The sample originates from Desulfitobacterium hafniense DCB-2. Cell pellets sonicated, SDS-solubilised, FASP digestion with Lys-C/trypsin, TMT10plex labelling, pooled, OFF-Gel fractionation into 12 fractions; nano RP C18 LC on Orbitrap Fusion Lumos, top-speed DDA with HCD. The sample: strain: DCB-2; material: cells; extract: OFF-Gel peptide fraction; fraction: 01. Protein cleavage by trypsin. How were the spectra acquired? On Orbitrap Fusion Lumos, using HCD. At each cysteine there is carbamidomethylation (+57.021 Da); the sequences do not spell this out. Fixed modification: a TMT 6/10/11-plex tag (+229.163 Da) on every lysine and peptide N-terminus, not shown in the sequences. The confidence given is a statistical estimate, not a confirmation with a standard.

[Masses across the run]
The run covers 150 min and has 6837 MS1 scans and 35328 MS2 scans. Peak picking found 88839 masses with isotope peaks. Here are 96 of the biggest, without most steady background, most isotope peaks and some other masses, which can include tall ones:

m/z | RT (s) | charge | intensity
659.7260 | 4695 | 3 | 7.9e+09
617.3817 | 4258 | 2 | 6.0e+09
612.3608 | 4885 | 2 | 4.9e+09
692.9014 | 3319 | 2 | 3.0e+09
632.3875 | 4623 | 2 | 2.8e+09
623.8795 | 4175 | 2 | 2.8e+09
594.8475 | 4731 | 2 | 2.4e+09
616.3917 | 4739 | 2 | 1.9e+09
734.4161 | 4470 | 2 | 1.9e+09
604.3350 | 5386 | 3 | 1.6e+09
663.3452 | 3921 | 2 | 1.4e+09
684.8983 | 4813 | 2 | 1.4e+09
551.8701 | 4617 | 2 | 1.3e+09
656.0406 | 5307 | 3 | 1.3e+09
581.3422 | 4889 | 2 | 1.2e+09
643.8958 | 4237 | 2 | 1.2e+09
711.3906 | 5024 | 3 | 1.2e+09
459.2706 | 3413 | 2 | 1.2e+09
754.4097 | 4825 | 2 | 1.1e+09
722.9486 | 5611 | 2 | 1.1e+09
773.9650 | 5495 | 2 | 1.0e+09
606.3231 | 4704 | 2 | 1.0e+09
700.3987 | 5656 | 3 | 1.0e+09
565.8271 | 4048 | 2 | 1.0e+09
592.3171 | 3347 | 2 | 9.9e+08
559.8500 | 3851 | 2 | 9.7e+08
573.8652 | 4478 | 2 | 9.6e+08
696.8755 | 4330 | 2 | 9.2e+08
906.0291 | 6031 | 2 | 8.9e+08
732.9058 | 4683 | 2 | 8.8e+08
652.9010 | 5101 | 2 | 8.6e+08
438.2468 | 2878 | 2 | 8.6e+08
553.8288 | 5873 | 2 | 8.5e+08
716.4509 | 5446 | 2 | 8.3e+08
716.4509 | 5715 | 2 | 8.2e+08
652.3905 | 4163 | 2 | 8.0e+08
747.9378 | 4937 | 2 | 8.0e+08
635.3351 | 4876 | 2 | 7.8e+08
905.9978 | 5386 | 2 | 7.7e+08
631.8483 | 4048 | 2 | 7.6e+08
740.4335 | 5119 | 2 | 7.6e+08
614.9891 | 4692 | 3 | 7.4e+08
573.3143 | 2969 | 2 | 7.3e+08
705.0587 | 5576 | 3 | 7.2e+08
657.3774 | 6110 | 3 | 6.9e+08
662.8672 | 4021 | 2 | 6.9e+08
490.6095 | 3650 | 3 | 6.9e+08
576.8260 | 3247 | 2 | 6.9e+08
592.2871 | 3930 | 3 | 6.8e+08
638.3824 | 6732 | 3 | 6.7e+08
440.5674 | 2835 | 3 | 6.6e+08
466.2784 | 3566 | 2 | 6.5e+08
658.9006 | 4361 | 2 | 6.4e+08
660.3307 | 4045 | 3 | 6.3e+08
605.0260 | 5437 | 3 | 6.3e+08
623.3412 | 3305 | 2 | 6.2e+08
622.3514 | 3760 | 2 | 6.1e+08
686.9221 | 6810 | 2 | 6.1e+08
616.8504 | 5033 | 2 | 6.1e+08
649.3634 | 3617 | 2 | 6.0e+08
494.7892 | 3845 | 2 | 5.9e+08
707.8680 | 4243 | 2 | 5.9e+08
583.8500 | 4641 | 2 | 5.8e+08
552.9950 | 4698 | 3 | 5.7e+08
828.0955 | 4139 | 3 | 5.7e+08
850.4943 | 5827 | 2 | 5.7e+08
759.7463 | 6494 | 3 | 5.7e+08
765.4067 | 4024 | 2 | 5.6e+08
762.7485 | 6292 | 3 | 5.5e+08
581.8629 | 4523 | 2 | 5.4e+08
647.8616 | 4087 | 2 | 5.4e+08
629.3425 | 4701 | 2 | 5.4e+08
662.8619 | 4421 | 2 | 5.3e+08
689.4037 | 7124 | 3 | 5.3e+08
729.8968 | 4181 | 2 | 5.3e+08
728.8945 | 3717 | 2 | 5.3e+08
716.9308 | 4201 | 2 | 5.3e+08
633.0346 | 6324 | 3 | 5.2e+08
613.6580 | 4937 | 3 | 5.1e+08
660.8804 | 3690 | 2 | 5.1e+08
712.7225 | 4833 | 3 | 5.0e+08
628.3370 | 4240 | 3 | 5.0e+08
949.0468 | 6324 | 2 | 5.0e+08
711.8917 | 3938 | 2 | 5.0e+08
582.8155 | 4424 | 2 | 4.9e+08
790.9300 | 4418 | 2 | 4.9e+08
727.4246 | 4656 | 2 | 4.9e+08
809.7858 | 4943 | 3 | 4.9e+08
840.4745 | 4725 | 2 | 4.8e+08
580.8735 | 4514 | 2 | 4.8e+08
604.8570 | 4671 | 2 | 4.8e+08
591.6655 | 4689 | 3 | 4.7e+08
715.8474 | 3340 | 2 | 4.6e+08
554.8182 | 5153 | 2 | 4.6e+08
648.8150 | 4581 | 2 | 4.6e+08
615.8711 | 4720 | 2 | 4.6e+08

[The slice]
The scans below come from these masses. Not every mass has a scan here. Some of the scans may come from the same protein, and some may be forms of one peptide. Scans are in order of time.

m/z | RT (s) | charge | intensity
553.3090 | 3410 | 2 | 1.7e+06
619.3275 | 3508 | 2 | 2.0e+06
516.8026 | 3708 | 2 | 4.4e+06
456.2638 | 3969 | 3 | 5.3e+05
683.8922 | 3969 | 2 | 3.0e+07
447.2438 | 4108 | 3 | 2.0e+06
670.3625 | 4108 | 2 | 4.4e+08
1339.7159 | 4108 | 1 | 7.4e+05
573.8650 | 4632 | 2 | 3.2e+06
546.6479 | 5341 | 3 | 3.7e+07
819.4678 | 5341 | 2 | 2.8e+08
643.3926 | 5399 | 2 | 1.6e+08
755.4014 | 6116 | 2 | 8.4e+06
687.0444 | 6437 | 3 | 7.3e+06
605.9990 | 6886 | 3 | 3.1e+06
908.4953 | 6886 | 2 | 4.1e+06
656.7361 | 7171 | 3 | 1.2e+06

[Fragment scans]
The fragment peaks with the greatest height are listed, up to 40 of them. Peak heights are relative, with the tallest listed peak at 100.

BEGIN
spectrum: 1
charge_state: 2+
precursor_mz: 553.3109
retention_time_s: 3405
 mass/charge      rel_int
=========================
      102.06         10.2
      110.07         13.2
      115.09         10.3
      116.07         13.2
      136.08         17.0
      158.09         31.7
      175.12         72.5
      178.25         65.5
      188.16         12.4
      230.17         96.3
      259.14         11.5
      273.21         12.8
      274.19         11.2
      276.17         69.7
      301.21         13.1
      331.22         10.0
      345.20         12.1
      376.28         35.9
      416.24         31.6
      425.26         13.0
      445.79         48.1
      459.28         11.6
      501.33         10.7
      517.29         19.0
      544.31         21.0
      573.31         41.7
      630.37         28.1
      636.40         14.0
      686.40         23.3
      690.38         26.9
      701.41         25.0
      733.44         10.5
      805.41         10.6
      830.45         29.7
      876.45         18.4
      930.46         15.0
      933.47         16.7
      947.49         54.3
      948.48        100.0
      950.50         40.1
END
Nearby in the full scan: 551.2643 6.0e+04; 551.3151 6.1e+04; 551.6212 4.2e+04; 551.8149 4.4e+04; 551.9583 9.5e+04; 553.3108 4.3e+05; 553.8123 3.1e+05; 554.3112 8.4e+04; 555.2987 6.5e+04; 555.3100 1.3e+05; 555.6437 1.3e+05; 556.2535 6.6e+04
Possible sequences:
1. ADTLAETR [99%]
Explained peaks: {"230.17": "cleaved tag", "175.12": "y1", "276.17": "y2", "158.09": "y1-NH3", "416.24": "b2", "830.45": "b6", "630.37": "b4", "690.38": "y6", "701.41": "b5", "544.31": "parent-H2O^2+", "517.29": "b3", "301.21": "b1", "273.21": "a1", "259.14": "y2-NH3", "805.41": "y7", "102.06": "E immonium"}

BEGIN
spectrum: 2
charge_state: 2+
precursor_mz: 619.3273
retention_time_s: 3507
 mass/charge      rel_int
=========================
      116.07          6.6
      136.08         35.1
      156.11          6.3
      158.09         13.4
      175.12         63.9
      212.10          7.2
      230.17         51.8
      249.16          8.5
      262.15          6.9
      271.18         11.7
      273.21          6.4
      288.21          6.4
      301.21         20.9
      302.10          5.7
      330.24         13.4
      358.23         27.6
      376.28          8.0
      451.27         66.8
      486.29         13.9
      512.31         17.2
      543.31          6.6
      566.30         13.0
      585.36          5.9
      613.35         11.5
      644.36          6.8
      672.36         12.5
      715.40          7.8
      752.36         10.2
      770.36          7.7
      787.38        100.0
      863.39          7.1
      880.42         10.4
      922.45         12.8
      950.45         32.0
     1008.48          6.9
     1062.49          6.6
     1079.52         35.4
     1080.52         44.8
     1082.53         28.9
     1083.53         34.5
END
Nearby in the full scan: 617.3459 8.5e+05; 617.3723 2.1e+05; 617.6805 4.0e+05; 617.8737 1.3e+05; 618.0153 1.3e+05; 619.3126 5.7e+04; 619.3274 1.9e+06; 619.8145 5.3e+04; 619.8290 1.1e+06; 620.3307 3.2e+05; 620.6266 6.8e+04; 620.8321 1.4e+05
Possible sequences:
1. QQGEDYLR [99%]
Explained peaks: {"787.38": "b5", "451.27": "y3", "175.12": "y1", "230.17": "cleaved tag", "136.08": "Y immonium", "950.45": "b6", "358.23": "b1", "486.29": "b2", "330.24": "a1", "158.09": "y1-NH3", "566.30": "y4", "922.45": "a6", "672.36": "b4", "271.18": "y2-NH3", "880.42": "y7", "752.36": "y6", "770.36": "b5-NH3", "863.39": "y7-NH3", "644.36": "a4", "543.31": "b3", "288.21": "y2", "302.10": "int GED"}

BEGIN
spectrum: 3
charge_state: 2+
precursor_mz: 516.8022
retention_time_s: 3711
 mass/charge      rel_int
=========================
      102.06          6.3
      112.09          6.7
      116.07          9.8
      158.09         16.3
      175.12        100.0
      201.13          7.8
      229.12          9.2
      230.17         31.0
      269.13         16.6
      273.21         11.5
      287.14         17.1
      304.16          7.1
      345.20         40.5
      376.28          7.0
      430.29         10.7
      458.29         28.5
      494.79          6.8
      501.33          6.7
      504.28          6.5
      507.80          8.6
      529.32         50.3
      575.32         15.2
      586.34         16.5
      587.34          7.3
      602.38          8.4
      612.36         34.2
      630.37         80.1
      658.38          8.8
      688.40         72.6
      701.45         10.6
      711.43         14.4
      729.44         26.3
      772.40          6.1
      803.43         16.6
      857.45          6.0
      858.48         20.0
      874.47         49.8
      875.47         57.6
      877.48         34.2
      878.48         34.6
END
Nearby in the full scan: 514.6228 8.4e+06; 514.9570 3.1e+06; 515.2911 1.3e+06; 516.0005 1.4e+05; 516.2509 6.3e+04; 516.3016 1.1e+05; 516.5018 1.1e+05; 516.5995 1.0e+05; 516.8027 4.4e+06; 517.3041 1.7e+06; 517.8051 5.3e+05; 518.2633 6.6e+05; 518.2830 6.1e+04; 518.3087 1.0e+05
Possible sequences:
1. DLATVER [99%]
Explained peaks: {"175.12": "y1", "630.37": "b4", "688.40": "y6", "529.32": "b3", "345.20": "b1", "612.36": "b4-H2O", "230.17": "cleaved tag", "458.29": "b2", "729.44": "b5", "858.48": "b6", "287.14": "y2-NH3", "158.09": "y1-NH3", "575.32": "y5", "711.43": "b5-H2O", "430.29": "a2", "701.45": "a5", "229.12": "int VE", "507.80": "parent-H2O^2+", "602.38": "a4", "201.13": "int TV", "304.16": "y2", "112.09": "R-NH3 immonium", "501.33": "a3", "504.28": "y4", "102.06": "E immonium"}

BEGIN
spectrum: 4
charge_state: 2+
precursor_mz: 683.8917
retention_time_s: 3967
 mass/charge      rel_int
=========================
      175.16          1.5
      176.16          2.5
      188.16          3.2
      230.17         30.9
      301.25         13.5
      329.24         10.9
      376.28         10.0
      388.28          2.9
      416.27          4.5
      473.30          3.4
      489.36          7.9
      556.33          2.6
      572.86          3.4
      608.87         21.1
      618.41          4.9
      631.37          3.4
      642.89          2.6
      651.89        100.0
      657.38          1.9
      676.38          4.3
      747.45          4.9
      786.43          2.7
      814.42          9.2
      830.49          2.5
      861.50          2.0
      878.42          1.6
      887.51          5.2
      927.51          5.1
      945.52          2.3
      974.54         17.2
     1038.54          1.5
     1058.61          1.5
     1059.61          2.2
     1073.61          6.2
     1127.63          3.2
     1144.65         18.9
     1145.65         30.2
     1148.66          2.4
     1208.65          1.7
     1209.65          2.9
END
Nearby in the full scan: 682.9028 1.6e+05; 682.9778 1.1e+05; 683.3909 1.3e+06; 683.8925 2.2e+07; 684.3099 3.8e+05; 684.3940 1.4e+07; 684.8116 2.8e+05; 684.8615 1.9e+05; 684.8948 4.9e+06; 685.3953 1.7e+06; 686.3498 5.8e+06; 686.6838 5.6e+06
Possible sequences:
1. VSGM(ox)EELK [99%]
Explained peaks: {"651.89": "parent-CH4SO^2+", "230.17": "cleaved tag", "974.54": "y7-CH4SO", "301.25": "a1", "329.24": "b1", "376.28": "y1", "814.42": "b6-CH4SO", "489.36": "y2", "887.51": "y6-CH4SO", "927.51": "b7-CH4SO", "618.41": "y3", "747.45": "y4", "416.27": "b2", "473.30": "b3", "388.28": "a2", "556.33": "b4-CH4SO", "830.49": "y5-CH4SO", "878.42": "b6", "1038.54": "y7"}

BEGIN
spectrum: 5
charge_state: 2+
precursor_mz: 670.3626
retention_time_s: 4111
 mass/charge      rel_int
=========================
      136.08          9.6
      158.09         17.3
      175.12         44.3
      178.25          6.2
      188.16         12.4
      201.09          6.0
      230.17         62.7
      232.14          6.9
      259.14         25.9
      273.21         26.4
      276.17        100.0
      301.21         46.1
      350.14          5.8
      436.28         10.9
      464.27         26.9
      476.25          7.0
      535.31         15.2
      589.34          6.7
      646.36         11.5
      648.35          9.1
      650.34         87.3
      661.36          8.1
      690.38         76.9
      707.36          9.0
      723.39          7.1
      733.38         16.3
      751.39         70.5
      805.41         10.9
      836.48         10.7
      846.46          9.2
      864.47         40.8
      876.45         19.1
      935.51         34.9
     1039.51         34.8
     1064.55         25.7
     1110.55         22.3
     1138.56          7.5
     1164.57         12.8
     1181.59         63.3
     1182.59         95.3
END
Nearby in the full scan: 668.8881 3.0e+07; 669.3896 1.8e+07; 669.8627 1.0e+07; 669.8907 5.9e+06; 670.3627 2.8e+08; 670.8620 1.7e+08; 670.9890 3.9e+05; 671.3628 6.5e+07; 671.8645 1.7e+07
Against scan 1, this peptide measures about 234.10 Da heavier. Shared peaks include that scan's b1, y1, y2, y6 and y7. Moved by the same mass: that scan's b2 to 650.34 (b4 here), b3 to 751.39 (b5 here), b4 to 864.47 (b6 here), b5 to 935.51 (b7 here), b6 to 1064.55 (b8 here).
Possible sequences:
1. AYADTLAETR [99%]
Explained peaks: {"276.17": "y2", "650.34": "b4", "690.38": "y6", "751.39": "b5", "230.17": "cleaved tag", "301.21": "b1", "175.12": "y1", "864.47": "b6", "935.51": "b7", "1039.51": "y9", "464.27": "b2", "273.21": "a1", "259.14": "y2-NH3", "1064.55": "b8", "876.45": "y8", "158.09": "y1-NH3", "733.38": "b5-H2O", "535.31": "b3", "436.28": "a2", "805.41": "y7", "836.48": "a6", "136.08": "Y immonium", "846.46": "b6-H2O", "661.36": "parent-H2O^2+", "723.39": "a5", "476.25": "y4", "589.34": "y5", "201.09": "int AE", "350.14": "int YAD"}

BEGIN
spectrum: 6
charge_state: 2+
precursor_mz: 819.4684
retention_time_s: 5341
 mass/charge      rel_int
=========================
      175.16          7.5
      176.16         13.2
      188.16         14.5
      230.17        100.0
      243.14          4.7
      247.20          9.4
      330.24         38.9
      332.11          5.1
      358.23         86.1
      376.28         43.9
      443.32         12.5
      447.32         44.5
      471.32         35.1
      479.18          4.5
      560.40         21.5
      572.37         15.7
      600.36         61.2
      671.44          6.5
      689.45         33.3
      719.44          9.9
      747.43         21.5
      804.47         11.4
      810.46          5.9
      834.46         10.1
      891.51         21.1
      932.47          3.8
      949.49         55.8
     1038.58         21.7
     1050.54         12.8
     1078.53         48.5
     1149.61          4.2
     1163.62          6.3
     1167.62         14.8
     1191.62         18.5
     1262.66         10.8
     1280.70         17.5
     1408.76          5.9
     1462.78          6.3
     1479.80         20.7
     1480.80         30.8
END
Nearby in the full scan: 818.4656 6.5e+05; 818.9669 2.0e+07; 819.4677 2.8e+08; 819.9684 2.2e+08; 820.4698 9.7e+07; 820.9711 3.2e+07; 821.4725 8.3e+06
Possible sequences:
1. QLEFSDEIAK [99%]
Explained peaks: {"230.17": "cleaved tag", "358.23": "b1", "600.36": "b3", "949.49": "b6", "1078.53": "b7", "447.32": "y2", "376.28": "y1", "330.24": "a1", "471.32": "b2", "689.45": "y4", "1038.58": "y7", "560.40": "y3", "747.43": "b4", "891.51": "y6", "1191.62": "b8", "1280.70": "y9", "572.37": "a3", "1167.62": "y8", "1050.54": "a7", "443.32": "a2", "804.47": "y5", "1262.66": "b9", "834.46": "b5", "719.44": "a4", "671.44": "y4-H2O", "1163.62": "a8", "810.46": "parent-H2O^2+", "332.11": "int SDE", "243.14": "int LE", "479.18": "int EFSD", "1149.61": "y8-H2O", "932.47": "b6-NH3"}

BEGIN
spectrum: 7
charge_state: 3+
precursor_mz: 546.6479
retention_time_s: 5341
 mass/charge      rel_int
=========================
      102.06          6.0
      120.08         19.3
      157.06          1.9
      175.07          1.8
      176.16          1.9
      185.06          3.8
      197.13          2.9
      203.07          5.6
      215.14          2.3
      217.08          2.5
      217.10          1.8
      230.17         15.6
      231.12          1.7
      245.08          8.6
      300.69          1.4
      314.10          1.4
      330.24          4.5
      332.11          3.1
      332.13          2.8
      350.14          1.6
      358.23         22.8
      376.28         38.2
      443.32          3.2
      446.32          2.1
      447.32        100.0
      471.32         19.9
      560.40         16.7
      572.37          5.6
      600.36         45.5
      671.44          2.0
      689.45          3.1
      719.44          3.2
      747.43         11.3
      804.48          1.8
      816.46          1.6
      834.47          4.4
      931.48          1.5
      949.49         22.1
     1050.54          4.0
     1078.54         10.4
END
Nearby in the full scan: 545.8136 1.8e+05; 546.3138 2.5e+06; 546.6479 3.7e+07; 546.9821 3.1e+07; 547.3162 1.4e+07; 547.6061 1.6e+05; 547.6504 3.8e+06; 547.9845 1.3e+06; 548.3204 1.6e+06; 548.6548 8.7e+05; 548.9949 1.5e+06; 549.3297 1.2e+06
The same neutral mass as scan 6, in a different charge state and at about the same time. Recurring here: that scan's b5, b6, b7, y1, y2, y3, y4 and y5.
Possible sequences:
1. QLEFSDEIAK [99%]
Explained peaks: {"447.32": "y2", "600.36": "b3", "376.28": "y1", "358.23": "b1", "949.49": "b6", "471.32": "b2", "120.08": "F immonium", "560.40": "y3", "230.17": "cleaved tag", "747.43": "b4", "1078.54": "b7", "245.08": "int DE", "102.06": "E immonium", "572.37": "a3", "203.07": "int SD", "330.24": "a1", "834.47": "b5", "1050.54": "a7", "185.06": "int SD-H2O", "719.44": "a4", "443.32": "a2", "689.45": "y4", "332.11": "int SDE", "332.13": "int FSD-H2O", "217.08": "int DE-CO", "671.44": "y4-H2O", "804.48": "y5", "175.07": "int SD-CO", "816.46": "b5-H2O", "350.14": "int FSD", "931.48": "b6-H2O", "314.10": "int SDE-H2O"}

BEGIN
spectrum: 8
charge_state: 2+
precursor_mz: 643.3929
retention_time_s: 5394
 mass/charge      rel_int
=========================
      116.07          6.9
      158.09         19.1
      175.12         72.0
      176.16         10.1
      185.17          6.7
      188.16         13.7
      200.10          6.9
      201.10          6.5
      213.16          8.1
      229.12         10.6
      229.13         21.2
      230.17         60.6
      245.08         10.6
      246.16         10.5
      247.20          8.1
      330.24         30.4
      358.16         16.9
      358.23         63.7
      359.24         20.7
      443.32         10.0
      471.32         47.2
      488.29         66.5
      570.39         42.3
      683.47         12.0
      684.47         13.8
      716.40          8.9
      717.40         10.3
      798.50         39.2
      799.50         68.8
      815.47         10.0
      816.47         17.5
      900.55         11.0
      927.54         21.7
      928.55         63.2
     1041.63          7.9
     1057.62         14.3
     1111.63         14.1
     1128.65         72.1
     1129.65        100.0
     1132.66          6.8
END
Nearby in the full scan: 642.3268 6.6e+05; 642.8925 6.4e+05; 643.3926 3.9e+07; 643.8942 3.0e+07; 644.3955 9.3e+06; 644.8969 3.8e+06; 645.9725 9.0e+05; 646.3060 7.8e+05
Possible sequences:
1. QLVLDEIAR [99%]
Explained peaks: {"175.12": "y1", "488.29": "y4", "358.23": "b1", "928.55": "y8", "230.17": "cleaved tag", "471.32": "b2", "570.39": "b3", "798.50": "b5", "330.24": "a1", "927.54": "b6", "229.13": "y2-NH3", "359.24": "y3", "158.09": "y1-NH3", "358.16": "int LDE", "683.47": "b4", "245.08": "int DE", "229.12": "int LD", "246.16": "y2", "815.47": "y7", "443.32": "a2", "716.40": "y6", "213.16": "int LV", "185.17": "int LV-CO"}

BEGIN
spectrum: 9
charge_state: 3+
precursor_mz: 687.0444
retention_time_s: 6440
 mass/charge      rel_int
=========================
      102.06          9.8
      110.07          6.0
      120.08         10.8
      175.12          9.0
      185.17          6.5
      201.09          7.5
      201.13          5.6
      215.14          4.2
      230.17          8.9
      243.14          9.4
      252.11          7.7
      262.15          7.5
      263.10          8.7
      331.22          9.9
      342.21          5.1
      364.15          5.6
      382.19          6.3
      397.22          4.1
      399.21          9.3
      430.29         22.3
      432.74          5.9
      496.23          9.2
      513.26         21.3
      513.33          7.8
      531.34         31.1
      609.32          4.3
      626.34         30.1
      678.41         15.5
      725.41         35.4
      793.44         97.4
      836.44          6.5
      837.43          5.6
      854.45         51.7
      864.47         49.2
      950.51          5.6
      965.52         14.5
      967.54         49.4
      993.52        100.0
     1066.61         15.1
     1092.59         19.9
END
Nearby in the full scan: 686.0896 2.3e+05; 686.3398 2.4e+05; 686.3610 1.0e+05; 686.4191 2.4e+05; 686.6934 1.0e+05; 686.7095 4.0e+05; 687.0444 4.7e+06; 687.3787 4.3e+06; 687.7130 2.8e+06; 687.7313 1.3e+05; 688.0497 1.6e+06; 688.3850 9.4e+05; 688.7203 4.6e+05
Possible sequences:
1. TVTFDAEVLEVINHSR [99%]
Explained peaks: {"993.52": "b7", "793.44": "b5", "854.45": "y7", "967.54": "y8", "864.47": "b6", "725.41": "y6", "531.34": "b3", "626.34": "y5", "430.29": "b2", "513.26": "y4", "1092.59": "b8", "678.41": "b4", "1066.61": "y9", "965.52": "a7", "120.08": "F immonium", "331.22": "b1", "102.06": "E immonium", "243.14": "int LE", "399.21": "y3", "496.23": "y4-NH3", "175.12": "y1", "230.17": "cleaved tag", "263.10": "int FD", "513.33": "b3-H2O", "252.11": "int NH", "262.15": "y2", "201.09": "int AE", "836.44": "y7-H2O", "382.19": "y3-NH3", "110.07": "H immonium", "837.43": "y7-NH3", "201.13": "int VT", "950.51": "y8-NH3", "364.15": "int TFD", "342.21": "int EVL", "609.32": "y5-NH3", "215.14": "int LE-CO"}

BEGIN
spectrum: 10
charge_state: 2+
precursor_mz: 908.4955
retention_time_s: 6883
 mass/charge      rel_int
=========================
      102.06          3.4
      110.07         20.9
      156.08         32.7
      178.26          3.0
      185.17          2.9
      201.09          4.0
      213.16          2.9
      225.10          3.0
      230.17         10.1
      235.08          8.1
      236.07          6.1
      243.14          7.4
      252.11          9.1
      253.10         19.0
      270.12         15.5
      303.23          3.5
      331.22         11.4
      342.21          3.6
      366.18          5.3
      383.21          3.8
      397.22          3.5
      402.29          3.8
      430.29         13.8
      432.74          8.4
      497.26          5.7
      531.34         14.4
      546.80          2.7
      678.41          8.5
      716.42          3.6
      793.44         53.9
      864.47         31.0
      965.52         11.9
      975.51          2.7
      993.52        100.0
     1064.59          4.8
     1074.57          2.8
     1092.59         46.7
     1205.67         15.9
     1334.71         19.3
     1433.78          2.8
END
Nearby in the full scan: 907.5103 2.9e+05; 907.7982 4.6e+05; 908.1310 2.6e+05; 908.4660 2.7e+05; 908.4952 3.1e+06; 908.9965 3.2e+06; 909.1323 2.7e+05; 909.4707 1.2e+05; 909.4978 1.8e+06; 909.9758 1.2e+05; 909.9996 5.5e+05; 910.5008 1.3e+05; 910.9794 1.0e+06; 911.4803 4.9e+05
Compared with scan 9, the neutral mass is about 243.13 Da lighter. Recurring here: that scan's b1, b2, b3, b4, b5, b6, b7 and b8. Moved by the same mass: scan 9's y3 to 156.08 (y1 here), y4 to 270.12 (y2 here), y5 to 383.21 (y3 here).
Possible sequences:
1. TVTFDAEVLEVINH [99%]
Explained peaks: {"993.52": "b7", "793.44": "b5", "1092.59": "b8", "156.08": "y1", "864.47": "b6", "110.07": "H immonium", "1334.71": "b10", "253.10": "y2-NH3", "1205.67": "b9", "270.12": "y2", "531.34": "b3", "430.29": "b2", "965.52": "a7", "331.22": "b1", "230.17": "cleaved tag", "252.11": "y2-H2O", "678.41": "b4", "243.14": "int LE", "366.18": "y3-NH3", "1064.59": "a8", "201.09": "int AE", "383.21": "y3", "402.29": "a2", "342.21": "int EVL", "303.23": "a1", "102.06": "E immonium", "213.16": "int VL", "185.17": "int VL-CO", "1074.57": "b8-H2O", "1433.78": "b11", "975.51": "b7-H2O"}

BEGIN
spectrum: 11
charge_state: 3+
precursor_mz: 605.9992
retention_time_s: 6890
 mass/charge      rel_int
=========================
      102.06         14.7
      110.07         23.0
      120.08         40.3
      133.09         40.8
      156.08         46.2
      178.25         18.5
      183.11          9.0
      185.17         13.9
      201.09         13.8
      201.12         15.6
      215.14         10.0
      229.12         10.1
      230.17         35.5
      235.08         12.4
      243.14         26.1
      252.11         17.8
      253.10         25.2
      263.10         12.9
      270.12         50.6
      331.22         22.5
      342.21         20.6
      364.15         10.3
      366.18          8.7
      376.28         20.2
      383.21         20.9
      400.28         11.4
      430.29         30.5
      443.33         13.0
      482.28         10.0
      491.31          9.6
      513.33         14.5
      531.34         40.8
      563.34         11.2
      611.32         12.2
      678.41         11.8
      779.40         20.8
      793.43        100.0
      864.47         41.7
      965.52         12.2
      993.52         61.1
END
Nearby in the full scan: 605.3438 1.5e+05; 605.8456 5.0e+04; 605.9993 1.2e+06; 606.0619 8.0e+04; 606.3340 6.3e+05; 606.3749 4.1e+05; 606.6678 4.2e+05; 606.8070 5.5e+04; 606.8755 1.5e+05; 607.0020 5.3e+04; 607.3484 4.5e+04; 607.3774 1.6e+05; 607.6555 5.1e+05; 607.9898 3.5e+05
Same neutral mass as scan 10, at another charge and at about the same time. Shared peaks include that scan's b3, b4, b5, b6, b7, y1, y2 and y3.
Possible sequences:
1. TVTFDAEVLEVINH [99%]
Explained peaks: {"793.43": "b5", "993.52": "b7", "270.12": "y2", "156.08": "y1", "864.47": "b6", "531.34": "b3", "120.08": "F immonium", "230.17": "cleaved tag", "430.29": "b2", "243.14": "int LE", "253.10": "y2-NH3", "110.07": "H immonium", "331.22": "b1", "383.21": "y3", "342.21": "int EVL", "252.11": "y2-H2O", "201.12": "int VT", "102.06": "E immonium", "513.33": "b3-H2O", "201.09": "int AE", "263.10": "int FD", "611.32": "y5", "965.52": "a7", "678.41": "b4", "364.15": "int TFD", "229.12": "int EV", "482.28": "y4", "215.14": "int LE-CO", "183.11": "int VT-H2O", "366.18": "y3-NH3"}

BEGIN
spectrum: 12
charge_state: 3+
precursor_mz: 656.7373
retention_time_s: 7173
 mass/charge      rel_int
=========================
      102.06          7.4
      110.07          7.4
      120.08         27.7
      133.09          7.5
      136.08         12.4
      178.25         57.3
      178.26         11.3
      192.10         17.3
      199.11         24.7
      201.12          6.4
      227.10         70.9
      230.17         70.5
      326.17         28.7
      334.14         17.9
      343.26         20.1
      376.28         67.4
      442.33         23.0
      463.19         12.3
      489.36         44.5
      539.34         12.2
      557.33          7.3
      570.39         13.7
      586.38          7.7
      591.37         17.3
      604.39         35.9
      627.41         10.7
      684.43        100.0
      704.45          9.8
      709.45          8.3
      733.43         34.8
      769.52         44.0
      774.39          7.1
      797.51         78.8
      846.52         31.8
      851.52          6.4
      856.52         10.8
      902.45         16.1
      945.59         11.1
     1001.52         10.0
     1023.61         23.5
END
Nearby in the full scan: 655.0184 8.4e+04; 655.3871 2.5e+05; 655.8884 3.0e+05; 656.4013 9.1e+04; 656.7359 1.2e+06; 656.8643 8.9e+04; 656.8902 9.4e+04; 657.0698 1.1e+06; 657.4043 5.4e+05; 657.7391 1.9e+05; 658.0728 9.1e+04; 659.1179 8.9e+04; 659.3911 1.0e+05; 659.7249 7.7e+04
Possible sequences:
1. LVQGGIPEVLEDLK [99%]
Explained peaks: {"684.43": "b5", "797.51": "b6", "227.10": "int PE", "230.17": "cleaved tag", "376.28": "y1", "489.36": "y2", "769.52": "a6", "604.39": "y3", "733.43": "y4", "846.52": "y5", "326.17": "int PEV", "199.11": "int PE-CO", "1023.61": "b8", "442.33": "b2", "343.26": "b1", "570.39": "b3", "945.59": "y6", "627.41": "b4", "586.38": "y3-H2O", "102.06": "E immonium"}

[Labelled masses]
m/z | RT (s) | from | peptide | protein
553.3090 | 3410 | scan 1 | ADTLAETR | Trigger factor domain protein (B8FW10)
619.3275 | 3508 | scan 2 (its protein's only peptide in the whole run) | QQGEDYLR | Transcriptional regulator, TetR family (B8FR64) (rests on one peptide)
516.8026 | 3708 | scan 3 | DLATVER | Uncharacterized protein (B8FP73)
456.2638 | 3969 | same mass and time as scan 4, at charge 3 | VSGM(ox)EELK | Trigger factor domain protein (B8FW10)
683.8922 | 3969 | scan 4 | VSGM(ox)EELK | Trigger factor domain protein (B8FW10)
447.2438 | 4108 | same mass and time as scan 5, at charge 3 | AYADTLAETR | Trigger factor domain protein (B8FW10)
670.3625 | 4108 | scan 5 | AYADTLAETR | Trigger factor domain protein (B8FW10)
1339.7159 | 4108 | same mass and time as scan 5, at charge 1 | AYADTLAETR | Trigger factor domain protein (B8FW10)
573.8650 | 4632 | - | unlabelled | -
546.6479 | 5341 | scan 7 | QLEFSDEIAK | Trigger factor domain protein (B8FW10)
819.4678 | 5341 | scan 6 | QLEFSDEIAK | Trigger factor domain protein (B8FW10)
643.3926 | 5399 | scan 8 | QLVLDEIAR | Trigger factor domain protein (B8FW10)
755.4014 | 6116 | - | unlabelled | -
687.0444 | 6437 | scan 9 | TVTFDAEVLEVINHSR | Trigger factor domain protein (B8FW10)
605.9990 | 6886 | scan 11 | TVTFDAEVLEVINH | Trigger factor domain protein (B8FW10)
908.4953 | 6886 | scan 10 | TVTFDAEVLEVINH | Trigger factor domain protein (B8FW10)
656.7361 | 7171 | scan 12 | LVQGGIPEVLEDLK | Uncharacterized protein (B8FP73)

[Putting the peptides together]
- Scans 1, 4, 5, 6, 7, 8, 9, 10 and 11: 7 peptides of Trigger factor domain protein (Dhaf_0732, B8FW10). These scans cover residues 118-143, 149-156, 199-208 and 246-254 of its 311 residues.
- Scans 3 and 12: 2 peptides of Uncharacterized protein (Dhaf_1548, B8FP73). These scans cover residues 204-210 and 246-259 of its 299 residues.